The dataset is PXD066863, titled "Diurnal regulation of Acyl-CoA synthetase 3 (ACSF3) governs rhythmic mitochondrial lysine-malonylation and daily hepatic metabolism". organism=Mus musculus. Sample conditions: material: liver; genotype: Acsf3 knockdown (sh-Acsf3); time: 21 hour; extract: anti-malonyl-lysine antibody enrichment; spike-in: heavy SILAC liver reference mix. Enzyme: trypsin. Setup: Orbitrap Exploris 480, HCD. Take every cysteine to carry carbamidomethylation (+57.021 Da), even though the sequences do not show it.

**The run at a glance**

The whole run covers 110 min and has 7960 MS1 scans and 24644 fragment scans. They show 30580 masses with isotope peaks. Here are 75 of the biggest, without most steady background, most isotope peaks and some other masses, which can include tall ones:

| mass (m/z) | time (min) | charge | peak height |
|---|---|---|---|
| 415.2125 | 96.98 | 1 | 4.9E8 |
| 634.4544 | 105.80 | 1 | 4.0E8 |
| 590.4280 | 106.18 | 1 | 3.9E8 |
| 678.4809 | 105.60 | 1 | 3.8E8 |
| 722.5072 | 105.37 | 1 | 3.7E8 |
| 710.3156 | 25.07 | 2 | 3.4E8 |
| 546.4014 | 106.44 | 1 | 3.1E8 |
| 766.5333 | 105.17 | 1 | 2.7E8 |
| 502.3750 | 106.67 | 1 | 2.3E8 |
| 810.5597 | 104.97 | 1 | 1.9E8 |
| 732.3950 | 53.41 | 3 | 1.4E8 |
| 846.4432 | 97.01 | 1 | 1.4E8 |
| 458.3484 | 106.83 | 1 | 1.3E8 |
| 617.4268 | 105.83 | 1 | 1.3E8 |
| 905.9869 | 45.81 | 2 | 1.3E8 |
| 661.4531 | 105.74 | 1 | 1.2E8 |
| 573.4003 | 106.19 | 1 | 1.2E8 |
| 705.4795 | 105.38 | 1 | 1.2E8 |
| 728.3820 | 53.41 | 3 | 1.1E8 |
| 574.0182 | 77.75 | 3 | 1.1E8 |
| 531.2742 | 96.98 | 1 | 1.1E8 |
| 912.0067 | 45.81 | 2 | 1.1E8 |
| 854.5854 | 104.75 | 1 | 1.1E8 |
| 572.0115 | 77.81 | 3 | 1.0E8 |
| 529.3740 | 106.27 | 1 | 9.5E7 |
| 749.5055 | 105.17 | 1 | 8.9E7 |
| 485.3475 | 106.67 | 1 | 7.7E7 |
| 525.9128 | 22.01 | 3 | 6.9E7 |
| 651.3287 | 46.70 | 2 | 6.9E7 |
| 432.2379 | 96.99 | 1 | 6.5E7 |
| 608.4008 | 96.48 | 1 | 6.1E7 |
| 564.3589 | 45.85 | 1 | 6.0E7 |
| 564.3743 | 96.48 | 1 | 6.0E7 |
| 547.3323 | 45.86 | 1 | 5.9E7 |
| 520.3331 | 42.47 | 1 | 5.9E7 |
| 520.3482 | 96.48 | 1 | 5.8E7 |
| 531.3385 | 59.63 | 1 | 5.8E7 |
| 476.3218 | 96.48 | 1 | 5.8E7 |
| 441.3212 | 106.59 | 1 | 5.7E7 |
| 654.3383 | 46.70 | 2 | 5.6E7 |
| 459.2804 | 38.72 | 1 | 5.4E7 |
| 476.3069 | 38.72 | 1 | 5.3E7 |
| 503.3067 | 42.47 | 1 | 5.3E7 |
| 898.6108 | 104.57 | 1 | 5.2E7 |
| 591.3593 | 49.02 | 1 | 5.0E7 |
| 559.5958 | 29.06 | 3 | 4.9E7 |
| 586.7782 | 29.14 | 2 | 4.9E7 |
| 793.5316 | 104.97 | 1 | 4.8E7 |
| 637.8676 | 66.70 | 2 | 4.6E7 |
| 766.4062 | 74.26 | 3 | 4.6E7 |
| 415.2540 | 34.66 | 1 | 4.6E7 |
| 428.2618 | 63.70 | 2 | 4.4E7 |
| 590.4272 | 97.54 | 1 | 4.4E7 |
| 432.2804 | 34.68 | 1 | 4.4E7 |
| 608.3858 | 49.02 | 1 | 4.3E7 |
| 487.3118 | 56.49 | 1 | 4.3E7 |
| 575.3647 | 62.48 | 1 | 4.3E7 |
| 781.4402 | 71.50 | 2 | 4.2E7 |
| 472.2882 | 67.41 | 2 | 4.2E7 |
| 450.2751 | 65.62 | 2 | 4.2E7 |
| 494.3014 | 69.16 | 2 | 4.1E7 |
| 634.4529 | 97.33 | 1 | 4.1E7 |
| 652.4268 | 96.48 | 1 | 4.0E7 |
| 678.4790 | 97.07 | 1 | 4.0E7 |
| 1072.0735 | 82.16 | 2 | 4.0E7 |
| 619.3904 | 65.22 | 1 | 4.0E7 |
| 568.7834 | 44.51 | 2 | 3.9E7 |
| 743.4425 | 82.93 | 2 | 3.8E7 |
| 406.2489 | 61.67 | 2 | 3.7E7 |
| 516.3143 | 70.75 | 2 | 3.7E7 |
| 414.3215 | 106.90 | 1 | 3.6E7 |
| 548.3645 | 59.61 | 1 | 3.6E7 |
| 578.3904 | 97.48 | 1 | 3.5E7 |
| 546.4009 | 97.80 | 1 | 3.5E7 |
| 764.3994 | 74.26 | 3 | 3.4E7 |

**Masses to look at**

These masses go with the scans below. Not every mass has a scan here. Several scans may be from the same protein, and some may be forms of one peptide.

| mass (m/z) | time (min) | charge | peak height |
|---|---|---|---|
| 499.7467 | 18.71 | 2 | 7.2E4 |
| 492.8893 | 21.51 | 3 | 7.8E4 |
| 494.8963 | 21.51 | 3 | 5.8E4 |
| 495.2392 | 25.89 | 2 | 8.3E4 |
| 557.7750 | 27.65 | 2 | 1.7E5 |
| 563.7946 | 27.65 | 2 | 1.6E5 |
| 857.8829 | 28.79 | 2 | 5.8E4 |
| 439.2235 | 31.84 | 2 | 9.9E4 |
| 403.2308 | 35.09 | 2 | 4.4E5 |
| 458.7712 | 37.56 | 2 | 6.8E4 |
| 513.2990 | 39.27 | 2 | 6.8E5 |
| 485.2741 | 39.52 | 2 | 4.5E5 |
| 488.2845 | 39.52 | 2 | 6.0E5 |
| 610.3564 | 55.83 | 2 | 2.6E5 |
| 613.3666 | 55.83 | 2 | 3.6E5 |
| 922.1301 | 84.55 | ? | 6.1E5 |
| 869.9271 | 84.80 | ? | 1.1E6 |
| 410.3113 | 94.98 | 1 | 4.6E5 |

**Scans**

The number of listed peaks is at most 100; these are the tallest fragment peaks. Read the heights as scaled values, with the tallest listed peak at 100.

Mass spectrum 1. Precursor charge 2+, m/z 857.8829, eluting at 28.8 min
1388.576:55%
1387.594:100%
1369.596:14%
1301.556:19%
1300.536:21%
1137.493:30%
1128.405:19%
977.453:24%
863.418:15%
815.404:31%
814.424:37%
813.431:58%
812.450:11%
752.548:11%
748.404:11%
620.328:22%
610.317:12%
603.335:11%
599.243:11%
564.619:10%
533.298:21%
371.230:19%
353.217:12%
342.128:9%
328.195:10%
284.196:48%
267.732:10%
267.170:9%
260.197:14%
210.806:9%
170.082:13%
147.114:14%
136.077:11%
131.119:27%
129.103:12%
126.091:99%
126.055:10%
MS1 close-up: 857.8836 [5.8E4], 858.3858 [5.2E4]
Proposed sequence: LK(+86.00)SYCNDQSTGDIK [firm, 99%]
Source protein: Hypoxanthine-guanine phosphoribosyltransferase (Hprt1, P00493)
Identified fragments: y1-18 129.103, imm(Y) 136.077, y1 147.114, y2 260.197, b2 328.195, y5 533.298, y6 620.328, y8 863.418, y9 977.453, y10 1137.493, y12-18 1369.596, y12 1387.594

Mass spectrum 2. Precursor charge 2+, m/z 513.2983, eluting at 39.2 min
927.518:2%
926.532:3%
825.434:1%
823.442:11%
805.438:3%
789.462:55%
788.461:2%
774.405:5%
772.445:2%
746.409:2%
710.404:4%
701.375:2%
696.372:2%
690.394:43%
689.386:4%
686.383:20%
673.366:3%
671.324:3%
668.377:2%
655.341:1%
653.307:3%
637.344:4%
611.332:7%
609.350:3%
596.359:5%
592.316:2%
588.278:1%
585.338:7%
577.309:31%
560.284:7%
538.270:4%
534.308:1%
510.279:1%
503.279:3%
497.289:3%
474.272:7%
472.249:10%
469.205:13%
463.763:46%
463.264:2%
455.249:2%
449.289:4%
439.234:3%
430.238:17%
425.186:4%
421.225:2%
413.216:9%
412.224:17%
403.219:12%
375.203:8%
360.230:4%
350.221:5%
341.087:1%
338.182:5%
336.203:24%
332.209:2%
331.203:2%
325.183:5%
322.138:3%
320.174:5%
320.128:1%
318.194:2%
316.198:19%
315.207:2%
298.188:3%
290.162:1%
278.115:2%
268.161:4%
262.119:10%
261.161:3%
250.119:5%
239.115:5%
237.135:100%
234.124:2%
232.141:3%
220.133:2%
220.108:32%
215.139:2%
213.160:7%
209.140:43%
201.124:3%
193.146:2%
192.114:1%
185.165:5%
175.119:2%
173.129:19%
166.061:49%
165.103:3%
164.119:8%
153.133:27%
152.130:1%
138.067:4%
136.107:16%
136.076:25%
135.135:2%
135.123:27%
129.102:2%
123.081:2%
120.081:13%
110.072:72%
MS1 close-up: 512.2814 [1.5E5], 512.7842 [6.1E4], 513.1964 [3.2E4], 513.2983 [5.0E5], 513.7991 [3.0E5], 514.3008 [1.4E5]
Proposed sequence: VHVIFNYK(+6.02) [firm, 99%]
Source protein: Calreticulin (Calr, P14211)
Identified fragments: imm(H) 110.072, imm(F) 120.081, y1-18 135.123, imm(Y) 136.076, y1-17 136.107, y1 153.133, internal VI-28 185.165, a2 209.140, internal VI 213.160, internal FN-28 234.124, b2 237.135, internal NY-28 250.119, internal IF 261.161, internal FN 262.119, internal NY 278.115, y2-18 298.188, y2 316.198, b3-18 318.194, b3 336.203, internal HVI 350.221, internal VIF 360.230, internal IFN 375.203, y3-17 413.216, internal FNY 425.186, y3 430.238, b4 449.289, y7-17^2 455.249, y7^2 463.763, internal VIFN 474.272, internal HVIF 497.289, internal IFNY 538.270, y4-17 560.284, y4 577.309, b5 596.359, y5-17 673.366, y5 690.394, b6 710.404, y6-17 772.445, y6 789.462, y7 926.532

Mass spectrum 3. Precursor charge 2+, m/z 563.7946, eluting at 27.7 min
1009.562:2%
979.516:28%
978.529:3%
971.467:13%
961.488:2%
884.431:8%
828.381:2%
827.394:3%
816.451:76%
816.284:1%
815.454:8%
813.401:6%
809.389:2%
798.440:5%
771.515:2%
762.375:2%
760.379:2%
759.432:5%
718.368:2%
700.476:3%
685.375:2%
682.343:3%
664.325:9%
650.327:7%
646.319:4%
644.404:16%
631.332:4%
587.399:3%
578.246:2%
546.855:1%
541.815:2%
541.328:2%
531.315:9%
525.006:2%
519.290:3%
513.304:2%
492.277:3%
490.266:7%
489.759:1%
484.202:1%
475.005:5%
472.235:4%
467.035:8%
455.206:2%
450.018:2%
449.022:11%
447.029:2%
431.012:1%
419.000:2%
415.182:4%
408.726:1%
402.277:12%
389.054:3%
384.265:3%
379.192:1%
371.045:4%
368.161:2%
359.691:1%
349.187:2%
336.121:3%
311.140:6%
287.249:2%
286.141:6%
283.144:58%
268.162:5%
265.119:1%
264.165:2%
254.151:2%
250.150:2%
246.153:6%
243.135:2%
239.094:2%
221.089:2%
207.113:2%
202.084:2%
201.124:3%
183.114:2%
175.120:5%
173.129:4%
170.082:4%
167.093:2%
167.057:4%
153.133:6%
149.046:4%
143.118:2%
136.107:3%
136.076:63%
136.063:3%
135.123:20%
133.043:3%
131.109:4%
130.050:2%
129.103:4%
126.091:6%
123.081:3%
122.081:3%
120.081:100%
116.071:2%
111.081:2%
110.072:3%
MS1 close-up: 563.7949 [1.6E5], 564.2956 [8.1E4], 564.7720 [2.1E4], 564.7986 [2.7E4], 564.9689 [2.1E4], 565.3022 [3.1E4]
Proposed sequence: FYGDLEK(+6.02)DK(+6.02) [firm, 99%]
Source protein: Calreticulin (Calr, P14211)
Identified fragments: imm(F) 120.081, y1-18 135.123, imm(Y) 136.076, y1-17 136.107, y1 153.133, internal LE 243.135, internal EK(+6.02)-18 246.153, y2-18 250.150, internal EK(+6.02) 264.165, y2 268.162, a2 283.144, internal GDL 286.141, b2 311.140, internal YGD 336.121, b3 368.161, internal EK(+6.02)D 379.192, y3-18 384.265, y3 402.277, y7^2 408.726, internal GDLE 415.182, y8^2 490.266, internal DLEK(+6.02) 492.277, y4-18 513.304, y4 531.315, y5 644.404, y6 759.432, y7-18 798.440, y7 816.451, y8 979.516

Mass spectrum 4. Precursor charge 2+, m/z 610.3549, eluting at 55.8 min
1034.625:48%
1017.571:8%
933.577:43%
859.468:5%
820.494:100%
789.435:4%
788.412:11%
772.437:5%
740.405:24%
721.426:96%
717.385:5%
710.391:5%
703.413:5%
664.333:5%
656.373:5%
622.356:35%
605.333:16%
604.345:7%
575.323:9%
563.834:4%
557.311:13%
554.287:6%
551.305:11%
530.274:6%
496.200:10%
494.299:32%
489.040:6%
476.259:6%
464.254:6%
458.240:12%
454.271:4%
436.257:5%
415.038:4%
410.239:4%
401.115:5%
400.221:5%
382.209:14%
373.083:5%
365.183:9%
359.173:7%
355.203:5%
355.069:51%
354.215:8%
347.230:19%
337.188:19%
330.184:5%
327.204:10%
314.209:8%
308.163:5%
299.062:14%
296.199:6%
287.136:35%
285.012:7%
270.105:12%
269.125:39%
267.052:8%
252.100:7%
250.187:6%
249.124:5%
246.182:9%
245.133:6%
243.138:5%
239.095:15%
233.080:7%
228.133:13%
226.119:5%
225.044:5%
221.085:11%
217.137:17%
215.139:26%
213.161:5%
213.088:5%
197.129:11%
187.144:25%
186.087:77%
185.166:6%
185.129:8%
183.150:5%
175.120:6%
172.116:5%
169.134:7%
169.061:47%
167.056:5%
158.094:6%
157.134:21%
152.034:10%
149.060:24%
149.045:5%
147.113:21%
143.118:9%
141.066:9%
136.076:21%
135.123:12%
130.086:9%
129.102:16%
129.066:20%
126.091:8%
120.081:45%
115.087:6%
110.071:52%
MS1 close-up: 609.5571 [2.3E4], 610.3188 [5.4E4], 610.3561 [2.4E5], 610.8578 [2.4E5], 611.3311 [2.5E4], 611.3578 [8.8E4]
Proposed sequence: GQTLVVQFTVK [firm, 99%]
Source protein: Calreticulin (Calr, P14211)
Identified fragments: imm(F) 120.081, y1-18 129.102, y1-17 130.086, y1 147.113, a2 158.094, b2-17 169.061, internal LV-28 185.166, b2 186.087, internal TL-28 187.144, internal TL-18 197.129, internal LV 213.161, internal TL 215.139, internal VQ 228.133, y2 246.182, internal FT 249.124, b3-18 269.125, b3 287.136, internal TLV-18 296.199, internal TLV 314.209, internal VVQ 327.204, y3 347.230, b4-18 382.209, b4 400.221, y4 494.299, y5-18 604.345, y5-17 605.333, y5 622.356, y6-18 703.413, y6 721.426, y7 820.494, y8 933.577, y9 1034.625

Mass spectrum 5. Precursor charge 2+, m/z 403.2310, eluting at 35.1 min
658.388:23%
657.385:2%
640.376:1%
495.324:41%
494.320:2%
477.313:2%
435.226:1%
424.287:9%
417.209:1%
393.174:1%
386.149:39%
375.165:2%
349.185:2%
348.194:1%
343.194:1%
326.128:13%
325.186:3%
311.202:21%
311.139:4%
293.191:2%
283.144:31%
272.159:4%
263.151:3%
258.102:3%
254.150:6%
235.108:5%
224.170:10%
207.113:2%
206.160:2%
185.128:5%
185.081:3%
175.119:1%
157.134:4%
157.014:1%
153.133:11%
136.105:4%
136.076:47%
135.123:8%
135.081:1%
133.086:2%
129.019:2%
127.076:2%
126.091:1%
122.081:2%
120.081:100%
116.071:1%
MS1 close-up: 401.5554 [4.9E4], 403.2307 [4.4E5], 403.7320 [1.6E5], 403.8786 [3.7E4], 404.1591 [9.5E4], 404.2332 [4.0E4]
Proposed sequence: FYALSAK(+6.02) [firm, 99%]
Source protein: Calreticulin (Calr, P14211)
Identified fragments: imm(F) 120.081, y1-18 135.123, imm(Y) 136.076, y1-17 136.105, y1 153.133, internal AL-28 157.134, internal AL 185.128, y2-18 206.160, internal YA-28 207.113, y2 224.170, internal YA 235.108, internal ALS-18 254.150, internal ALS 272.159, a2 283.144, y3-18 293.191, b2 311.139, y3 311.202, internal YAL 348.194, y4 424.287, internal YALS 435.226, y5-18 477.313, y5 495.324, y6-18 640.376, y6 658.388

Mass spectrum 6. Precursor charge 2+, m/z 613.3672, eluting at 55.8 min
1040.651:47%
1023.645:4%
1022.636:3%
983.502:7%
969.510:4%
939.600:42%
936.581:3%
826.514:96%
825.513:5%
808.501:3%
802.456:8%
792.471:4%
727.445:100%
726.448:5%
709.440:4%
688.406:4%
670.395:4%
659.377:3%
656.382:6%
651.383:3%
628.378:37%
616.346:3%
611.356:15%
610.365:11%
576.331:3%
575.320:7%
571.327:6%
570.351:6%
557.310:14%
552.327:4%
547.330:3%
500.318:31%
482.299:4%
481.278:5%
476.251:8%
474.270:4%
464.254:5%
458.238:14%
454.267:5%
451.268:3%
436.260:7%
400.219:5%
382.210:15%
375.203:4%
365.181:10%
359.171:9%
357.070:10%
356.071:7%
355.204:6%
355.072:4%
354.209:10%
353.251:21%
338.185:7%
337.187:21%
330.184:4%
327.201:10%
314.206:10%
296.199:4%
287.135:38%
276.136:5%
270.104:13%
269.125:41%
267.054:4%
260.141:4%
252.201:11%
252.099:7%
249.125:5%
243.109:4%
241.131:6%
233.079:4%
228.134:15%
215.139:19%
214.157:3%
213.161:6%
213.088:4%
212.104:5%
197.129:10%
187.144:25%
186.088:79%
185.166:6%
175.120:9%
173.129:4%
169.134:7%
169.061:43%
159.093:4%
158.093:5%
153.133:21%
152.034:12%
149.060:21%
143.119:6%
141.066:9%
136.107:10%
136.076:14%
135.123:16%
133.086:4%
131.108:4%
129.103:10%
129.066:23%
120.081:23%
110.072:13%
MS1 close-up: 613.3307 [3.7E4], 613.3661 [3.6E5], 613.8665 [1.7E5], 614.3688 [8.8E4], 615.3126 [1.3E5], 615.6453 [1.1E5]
Against scan 4, the neutral mass is about 6.02 Da heavier. Shared peaks include scan 4's b2, b3 and b4. Moved by the same mass: scan 4's y1 to 153.133, y2 to 252.201, y3 to 353.251, y4 to 500.318, y5 to 628.378.
Proposed sequence: GQTLVVQFTVK(+6.02) [firm, 99%]
Source protein: Calreticulin (Calr, P14211)
Identified fragments: imm(F) 120.081, y1-18 135.123, y1-17 136.107, y1 153.133, a2 158.093, b2-17 169.061, internal LV-28 185.166, b2 186.088, internal TL-28 187.144, internal TL-18 197.129, internal LV 213.161, internal TL 215.139, internal VQ 228.134, internal FT 249.125, y2 252.201, b3-18 269.125, internal QF 276.136, b3 287.135, internal TLV-18 296.199, internal TLV 314.206, internal VVQ 327.201, y3 353.251, internal VQF 375.203, b4-18 382.210, b4 400.219, internal VVQF 474.270, internal VQFT 476.251, b5-18 481.278, y4 500.318, y5-18 610.365, y5-17 611.356, y5 628.378, y6-18 709.440, y6 727.445, y7-18 808.501, y7 826.514, y8 939.600, y9-18 1022.636, y9-18 13C 1023.645, y9 1040.651

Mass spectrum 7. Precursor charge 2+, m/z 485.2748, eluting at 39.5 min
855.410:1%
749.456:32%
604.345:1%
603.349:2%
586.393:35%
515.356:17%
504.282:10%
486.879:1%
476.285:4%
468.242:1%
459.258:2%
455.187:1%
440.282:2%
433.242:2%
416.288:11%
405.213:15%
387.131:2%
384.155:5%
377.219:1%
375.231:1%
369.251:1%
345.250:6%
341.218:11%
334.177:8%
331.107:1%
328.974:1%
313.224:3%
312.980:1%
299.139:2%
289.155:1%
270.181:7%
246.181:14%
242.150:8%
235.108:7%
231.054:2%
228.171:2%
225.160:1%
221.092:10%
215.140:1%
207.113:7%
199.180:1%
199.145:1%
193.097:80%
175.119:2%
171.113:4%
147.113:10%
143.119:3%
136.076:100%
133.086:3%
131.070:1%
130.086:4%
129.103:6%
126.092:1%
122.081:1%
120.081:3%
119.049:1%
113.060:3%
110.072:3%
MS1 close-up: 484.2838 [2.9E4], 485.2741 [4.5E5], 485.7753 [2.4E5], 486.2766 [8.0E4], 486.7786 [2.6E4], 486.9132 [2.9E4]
Proposed sequence: GYYAVAVVK [firm, 99%]
Source protein: Serotransferrin (Tf, Q921I1)
Identified fragments: y1-18 129.103, y1-17 130.086, imm(Y) 136.076, internal AV-28 143.119, y1 147.113, internal AV 171.113, a2 193.097, internal VV 199.145, internal YA-28 207.113, b2 221.092, y2-18 228.171, internal YA 235.108, internal AVA 242.150, y2 246.181, internal VAV 270.181, internal YAV 334.177, internal AVAV 341.218, y3 345.250, internal VAVV 369.251, y7^2 375.231, b3 384.155, internal YAVA 405.213, y4 416.288, y5 515.356, y6 586.393, y7 749.456

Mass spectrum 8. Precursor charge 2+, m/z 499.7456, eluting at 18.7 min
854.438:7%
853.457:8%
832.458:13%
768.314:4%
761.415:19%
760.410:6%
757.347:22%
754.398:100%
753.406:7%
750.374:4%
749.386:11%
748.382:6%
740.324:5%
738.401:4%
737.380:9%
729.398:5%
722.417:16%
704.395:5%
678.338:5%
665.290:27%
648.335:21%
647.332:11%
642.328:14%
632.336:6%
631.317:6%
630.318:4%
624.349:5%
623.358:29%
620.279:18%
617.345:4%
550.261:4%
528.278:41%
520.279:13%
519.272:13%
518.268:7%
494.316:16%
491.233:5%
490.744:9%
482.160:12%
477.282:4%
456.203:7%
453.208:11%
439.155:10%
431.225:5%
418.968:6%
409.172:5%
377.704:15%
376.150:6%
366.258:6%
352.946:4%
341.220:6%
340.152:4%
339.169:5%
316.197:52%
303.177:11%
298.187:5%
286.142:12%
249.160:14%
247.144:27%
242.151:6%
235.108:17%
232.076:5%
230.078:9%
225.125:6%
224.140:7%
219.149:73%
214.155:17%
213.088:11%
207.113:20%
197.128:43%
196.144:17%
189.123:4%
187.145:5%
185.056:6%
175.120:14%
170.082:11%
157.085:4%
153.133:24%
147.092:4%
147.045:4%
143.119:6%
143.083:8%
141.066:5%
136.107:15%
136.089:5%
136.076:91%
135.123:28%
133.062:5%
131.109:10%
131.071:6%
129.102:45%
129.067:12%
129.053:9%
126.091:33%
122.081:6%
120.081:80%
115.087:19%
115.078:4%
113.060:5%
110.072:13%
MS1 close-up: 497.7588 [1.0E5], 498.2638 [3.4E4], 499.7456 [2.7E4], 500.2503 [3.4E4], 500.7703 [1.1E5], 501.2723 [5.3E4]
Proposed sequence: QIDNPDYK(+6.02) [good, 90%]
Source protein: Calreticulin (Calr, P14211)
Identified fragments: y1-18 135.123, imm(Y) 136.076, y1-17 136.107, y1 153.133, a2 214.155, b2-18 224.140, b2-17 225.125, b2 242.151, y2-18 298.187, y2 316.197, b3-18 339.169, b3-17 340.152, internal PDY 376.150, y3 431.225, b4-18 453.208, precursor-18^2 490.744, precursor-17^2 491.233, y4 528.278, b5-18 550.261, y5 642.328, b6-18 665.290, y6-17 740.324, y6 757.347

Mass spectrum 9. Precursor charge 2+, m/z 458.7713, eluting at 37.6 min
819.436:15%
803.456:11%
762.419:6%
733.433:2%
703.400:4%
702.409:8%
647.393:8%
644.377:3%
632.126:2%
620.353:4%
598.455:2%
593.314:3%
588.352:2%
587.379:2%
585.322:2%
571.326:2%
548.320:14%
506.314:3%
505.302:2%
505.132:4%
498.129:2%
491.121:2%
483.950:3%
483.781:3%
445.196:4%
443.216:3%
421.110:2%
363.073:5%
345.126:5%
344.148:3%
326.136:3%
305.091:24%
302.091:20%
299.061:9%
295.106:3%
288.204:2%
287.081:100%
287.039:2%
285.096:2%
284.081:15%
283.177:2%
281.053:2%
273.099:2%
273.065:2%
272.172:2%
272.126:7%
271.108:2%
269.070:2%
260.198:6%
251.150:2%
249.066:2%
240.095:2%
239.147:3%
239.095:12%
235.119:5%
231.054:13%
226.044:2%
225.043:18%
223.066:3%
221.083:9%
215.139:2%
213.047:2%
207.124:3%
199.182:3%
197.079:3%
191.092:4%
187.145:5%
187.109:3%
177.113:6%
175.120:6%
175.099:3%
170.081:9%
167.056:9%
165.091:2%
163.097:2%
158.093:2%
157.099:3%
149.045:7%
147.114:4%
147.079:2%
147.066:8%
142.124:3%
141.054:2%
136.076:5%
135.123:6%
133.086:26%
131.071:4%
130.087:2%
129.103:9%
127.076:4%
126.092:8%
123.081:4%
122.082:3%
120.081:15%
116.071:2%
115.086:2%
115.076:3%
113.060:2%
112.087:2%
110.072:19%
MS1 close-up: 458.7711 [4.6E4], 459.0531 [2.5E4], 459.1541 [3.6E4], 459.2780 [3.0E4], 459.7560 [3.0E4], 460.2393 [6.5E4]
Proposed sequence: ITK(+86.00)DILK [speculative, 20%]; alternatively LTK(+86.00)DLLK [speculative, 20%]
The sequence fits with Ile and with Leu.
Source protein: Mediator of RNA polymerase II transcription subunit 12 (Med12, A2AGH6) (or a close relative), if the peptide is right
Identified fragments (first sequence): y1-18 129.103, y1-17 130.087, y1 147.114, a2 187.145, b2 215.139, y2 260.198, y5 702.409, y6 803.456

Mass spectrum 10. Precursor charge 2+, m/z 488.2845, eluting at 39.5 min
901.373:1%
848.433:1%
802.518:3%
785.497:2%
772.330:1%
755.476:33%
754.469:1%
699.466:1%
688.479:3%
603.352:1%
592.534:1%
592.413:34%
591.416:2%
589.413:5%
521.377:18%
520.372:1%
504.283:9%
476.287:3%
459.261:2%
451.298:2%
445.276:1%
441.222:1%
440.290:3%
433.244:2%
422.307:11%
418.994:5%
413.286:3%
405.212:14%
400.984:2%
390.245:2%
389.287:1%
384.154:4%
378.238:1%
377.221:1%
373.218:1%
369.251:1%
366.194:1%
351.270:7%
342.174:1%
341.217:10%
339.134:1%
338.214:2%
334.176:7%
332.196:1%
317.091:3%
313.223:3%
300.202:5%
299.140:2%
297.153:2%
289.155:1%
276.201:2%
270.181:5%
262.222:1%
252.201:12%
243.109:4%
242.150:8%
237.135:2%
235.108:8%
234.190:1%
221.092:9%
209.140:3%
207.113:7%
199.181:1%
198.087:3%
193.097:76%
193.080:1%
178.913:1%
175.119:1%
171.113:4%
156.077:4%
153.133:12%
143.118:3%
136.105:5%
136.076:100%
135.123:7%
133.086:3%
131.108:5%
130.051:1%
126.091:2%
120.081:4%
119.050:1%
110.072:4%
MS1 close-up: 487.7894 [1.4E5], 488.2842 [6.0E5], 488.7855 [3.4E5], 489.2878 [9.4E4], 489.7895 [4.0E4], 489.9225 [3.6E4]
Relative to scan 7, this peptide measures about 6.02 Da heavier. Recurring here: that scan's b2 and b3. Shifted by that mass: scan 7's y1 to 153.133, y2 to 252.201, y3 to 351.270, y4 to 422.307, y5 to 521.377.
Proposed sequence: GYYAVAVVK(+6.02) [firm, 99%]
Source protein: Serotransferrin (Tf, Q921I1)
Identified fragments: y1-18 135.123, imm(Y) 136.076, y1-17 136.105, internal AV-28 143.118, y1 153.133, internal AV 171.113, a2 193.097, internal YA-28 207.113, b2 221.092, y2-18 234.190, internal YA 235.108, internal AVA 242.150, y2 252.201, internal VAV 270.181, internal YAV 334.176, internal AVAV 341.217, y3 351.270, internal VAVV 369.251, y7^2 378.238, b3 384.154, internal YAVA 405.212, y4 422.307, y5 521.377, y6 592.413, y7 755.476

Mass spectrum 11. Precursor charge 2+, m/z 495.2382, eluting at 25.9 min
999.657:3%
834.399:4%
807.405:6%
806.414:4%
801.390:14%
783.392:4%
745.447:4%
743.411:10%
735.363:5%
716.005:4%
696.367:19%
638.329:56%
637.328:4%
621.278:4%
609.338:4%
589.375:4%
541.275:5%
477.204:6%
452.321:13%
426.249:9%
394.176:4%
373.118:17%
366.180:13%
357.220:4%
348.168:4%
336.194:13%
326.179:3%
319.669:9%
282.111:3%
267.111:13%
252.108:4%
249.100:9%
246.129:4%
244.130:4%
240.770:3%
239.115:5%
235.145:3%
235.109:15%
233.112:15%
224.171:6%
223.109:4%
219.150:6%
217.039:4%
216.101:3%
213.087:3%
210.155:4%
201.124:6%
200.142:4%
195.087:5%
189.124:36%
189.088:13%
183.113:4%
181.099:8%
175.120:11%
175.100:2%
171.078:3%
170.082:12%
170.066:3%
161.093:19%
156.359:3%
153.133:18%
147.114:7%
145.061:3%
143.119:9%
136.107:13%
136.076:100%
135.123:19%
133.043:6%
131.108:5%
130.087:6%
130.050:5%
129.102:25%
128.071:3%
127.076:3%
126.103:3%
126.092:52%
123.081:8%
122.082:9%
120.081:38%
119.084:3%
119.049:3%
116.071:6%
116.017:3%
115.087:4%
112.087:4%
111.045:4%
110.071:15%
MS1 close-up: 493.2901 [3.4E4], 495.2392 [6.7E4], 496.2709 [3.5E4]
Proposed sequence: TSYPDCIK(+6.02) [firm, 99%]
Source protein: Serotransferrin (Tf, Q921I1)
Identified fragments: imm(C(cam)) 133.043, y1-18 135.123, imm(Y) 136.076, y1-17 136.107, y1 153.133, a2 161.093, b2-18 171.078, b2 189.088, y5^2 319.669, internal PDC 373.118, y3 426.249, y4 541.275, y5 638.329, y6-18 783.392, y6 801.390

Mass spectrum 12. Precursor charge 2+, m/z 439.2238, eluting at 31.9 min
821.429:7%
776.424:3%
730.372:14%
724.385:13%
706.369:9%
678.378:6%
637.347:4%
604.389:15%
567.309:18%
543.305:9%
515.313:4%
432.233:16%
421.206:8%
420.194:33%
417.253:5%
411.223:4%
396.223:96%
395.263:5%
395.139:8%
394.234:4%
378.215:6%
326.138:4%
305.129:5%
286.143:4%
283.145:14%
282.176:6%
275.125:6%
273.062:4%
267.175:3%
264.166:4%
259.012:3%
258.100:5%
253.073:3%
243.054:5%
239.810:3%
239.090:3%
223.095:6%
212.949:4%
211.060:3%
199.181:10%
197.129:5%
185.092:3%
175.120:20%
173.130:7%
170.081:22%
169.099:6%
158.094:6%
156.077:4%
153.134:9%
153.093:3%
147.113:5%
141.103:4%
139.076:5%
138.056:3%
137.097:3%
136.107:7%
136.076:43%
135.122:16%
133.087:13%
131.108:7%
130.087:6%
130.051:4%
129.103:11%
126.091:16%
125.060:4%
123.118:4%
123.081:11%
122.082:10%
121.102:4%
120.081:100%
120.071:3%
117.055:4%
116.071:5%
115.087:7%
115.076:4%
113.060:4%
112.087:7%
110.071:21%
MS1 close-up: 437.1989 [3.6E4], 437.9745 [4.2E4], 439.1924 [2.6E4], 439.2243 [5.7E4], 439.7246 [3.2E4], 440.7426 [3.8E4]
Relative to scan 3, the neutral mass is about 249.14 Da lighter. Shared peaks include scan 3's y1. Shifted by that mass: scan 3's y4 to 282.176 (y2 here), y5 to 395.263 (y3 here), y7 to 567.309 (y5 here), y8 to 730.372 (y6 here).
Proposed sequence: FYGDLEK(+6.02) [good, 85%]
Source protein: Calreticulin (Calr, P14211)
Identified fragments: imm(F) 120.081, y1-18 135.122, imm(Y) 136.076, y1-17 136.107, y1 153.134, y2-18 264.166, y2 282.176, a2 283.145, internal GDL 286.143, y3 395.263, y5 567.309, y6 730.372

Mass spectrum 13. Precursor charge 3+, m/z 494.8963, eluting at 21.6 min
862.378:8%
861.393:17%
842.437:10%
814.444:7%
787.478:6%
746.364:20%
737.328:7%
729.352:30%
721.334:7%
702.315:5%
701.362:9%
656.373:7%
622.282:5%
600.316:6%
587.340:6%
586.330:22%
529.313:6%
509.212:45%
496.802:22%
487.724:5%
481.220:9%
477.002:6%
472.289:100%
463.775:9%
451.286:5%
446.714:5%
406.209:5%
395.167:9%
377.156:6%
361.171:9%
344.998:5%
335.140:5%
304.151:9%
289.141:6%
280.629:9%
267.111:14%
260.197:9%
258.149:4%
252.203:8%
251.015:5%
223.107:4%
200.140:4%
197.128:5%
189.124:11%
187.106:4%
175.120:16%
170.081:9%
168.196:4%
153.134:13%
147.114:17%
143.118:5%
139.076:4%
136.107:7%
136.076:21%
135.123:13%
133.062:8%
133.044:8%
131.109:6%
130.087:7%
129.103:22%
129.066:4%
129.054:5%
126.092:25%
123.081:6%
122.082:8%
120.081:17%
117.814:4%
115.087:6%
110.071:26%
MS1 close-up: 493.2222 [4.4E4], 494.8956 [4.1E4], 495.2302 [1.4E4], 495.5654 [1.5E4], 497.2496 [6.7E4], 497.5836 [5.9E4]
Proposed sequence: HEQNIDCGGGYVK(+6.02) [firm, 99%]
Source protein: Calreticulin (Calr, P14211)
Identified fragments: imm(H) 110.071, imm(C(cam)) 133.044, y1-18 135.123, imm(Y) 136.076, y1-17 136.107, y1 153.134, y2 252.203, b2 267.111, internal GGGY 335.140, b3-18 377.156, b3 395.167, y4 472.289, a4 481.220, b4 509.212, y5 529.313, y6 586.330, b6 737.328, y7 746.364, y8 861.393

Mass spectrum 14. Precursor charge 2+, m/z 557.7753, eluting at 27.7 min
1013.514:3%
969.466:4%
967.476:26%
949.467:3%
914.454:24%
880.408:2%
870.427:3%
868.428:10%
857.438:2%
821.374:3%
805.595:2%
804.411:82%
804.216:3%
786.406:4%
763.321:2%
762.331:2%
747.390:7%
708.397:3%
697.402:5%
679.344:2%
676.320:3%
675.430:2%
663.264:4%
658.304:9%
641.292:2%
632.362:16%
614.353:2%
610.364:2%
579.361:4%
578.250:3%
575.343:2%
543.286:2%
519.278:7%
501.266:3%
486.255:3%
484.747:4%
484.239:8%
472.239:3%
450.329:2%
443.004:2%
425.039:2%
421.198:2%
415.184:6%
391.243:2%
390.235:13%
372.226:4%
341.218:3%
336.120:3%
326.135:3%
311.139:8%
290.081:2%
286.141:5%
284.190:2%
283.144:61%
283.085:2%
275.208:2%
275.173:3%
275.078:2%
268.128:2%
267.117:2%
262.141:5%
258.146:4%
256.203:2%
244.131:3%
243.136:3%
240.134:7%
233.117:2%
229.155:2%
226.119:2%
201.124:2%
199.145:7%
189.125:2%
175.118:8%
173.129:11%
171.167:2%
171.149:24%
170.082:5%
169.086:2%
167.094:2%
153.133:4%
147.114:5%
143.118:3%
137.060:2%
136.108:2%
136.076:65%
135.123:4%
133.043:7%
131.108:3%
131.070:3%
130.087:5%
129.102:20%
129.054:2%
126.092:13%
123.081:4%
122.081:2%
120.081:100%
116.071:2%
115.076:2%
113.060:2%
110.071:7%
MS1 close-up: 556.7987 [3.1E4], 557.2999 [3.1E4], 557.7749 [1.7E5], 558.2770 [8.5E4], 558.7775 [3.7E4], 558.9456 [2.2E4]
Against scan 3, the neutral mass is about 12.04 Da lighter. The peaks in common include scan 3's b2. Shifted by that mass: scan 3's y3 to 390.235, y4 to 519.278, y5 to 632.362, y6 to 747.390, y7 to 804.411.
Proposed sequence: FYGDLEKDK [firm, 99%]
Source protein: Calreticulin (Calr, P14211)
Identified fragments: imm(F) 120.081, y1-18 129.102, y1-17 130.087, imm(Y) 136.076, y1 147.114, internal EK-18 240.134, internal LE 243.136, y2-18 244.131, internal EK 258.146, y2 262.141, a2 283.144, internal GDL 286.141, b2 311.139, internal YGD 336.120, y3-18 372.226, y3 390.235, internal GDLE 415.184, y8^2 484.239, internal DLEK 486.255, y4-18 501.266, y4 519.278, y5-18 614.353, y5 632.362, y6 747.390, y7-18 786.406, y7 804.411, y8-18 949.467, y8 967.476

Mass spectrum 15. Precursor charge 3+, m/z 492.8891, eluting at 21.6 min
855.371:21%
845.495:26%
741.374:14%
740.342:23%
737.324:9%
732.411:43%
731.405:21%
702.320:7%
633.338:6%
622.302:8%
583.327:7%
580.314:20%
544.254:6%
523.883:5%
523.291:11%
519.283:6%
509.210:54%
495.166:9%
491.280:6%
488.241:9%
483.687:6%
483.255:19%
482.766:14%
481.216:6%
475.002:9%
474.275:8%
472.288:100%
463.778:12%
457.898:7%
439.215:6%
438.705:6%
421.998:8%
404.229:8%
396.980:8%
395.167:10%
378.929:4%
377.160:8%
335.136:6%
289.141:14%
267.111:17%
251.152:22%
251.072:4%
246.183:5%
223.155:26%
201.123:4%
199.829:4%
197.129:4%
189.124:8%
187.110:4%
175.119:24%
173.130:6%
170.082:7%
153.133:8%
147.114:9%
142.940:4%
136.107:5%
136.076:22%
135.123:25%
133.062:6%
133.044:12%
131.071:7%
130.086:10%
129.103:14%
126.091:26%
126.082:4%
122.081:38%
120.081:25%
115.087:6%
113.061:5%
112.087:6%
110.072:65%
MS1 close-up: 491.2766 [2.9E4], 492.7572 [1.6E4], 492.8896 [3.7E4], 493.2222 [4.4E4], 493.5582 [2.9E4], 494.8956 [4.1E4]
Against scan 13, this peptide measures about 6.02 Da lighter. Recurring here: scan 13's b2, b3, b4 and b6. Moved by the same mass: that scan's y1 to 147.114, y2 to 246.183, y5 to 523.291, y6 to 580.314, y7 to 740.342.
Proposed sequence: HEQNIDCGGGYVK [firm, 99%]
Source protein: Calreticulin (Calr, P14211)
Identified fragments: imm(H) 110.072, y1-18 129.103, y1-17 130.086, imm(C(cam)) 133.044, imm(Y) 136.076, y1 147.114, y2 246.183, b2 267.111, internal GGGY 335.136, b3-18 377.160, b3 395.167, a4 481.216, b4 509.210, y5 523.291, y6 580.314, b5 622.302, b6 737.324, y7 740.342, y8 855.371

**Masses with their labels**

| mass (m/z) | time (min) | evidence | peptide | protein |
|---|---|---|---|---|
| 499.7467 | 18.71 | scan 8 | QIDNPDYK(+6.02) | Calr |
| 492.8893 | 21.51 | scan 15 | HEQNIDCGGGYVK | Calr |
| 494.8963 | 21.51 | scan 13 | HEQNIDCGGGYVK(+6.02) | Calr |
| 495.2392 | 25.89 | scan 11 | TSYPDCIK(+6.02) | Tf |
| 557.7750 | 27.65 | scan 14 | FYGDLEKDK | Calr |
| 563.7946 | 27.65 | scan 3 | FYGDLEK(+6.02)DK(+6.02) | Calr |
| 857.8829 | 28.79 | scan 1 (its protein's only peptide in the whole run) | LK(+86.00)SYCNDQSTGDIK | Hprt1 (rests on one peptide) |
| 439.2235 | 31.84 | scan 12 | FYGDLEK(+6.02) | Calr |
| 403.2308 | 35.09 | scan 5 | FYALSAK(+6.02) | Calr |
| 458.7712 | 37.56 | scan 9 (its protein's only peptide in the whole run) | ITK(+86.00)DILK (only a guess) | Med12 (or a close relative), if the peptide is right (rests on one peptide) |
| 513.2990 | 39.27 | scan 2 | VHVIFNYK(+6.02) | Calr |
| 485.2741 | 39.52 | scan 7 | GYYAVAVVK | Tf |
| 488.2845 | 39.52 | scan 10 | GYYAVAVVK(+6.02) | Tf |
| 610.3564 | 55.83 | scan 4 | GQTLVVQFTVK | Calr |
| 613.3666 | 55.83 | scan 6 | GQTLVVQFTVK(+6.02) | Calr |
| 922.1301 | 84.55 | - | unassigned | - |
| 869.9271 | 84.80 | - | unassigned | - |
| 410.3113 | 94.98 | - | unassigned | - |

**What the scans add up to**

- Scans 2, 3, 4, 5, 6, 8, 12, 13, 14 and 15: 7 peptides of Calreticulin (Calr, P14211). These scans cover residues 56-64, 74-80, 88-111, 144-151 and 279-286 of its 416 residues.
- Scans 7, 10 and 11: 2 peptides of Serotransferrin (Tf, Q921I1). These scans cover residues 62-69 and 447-455 of its 697 residues.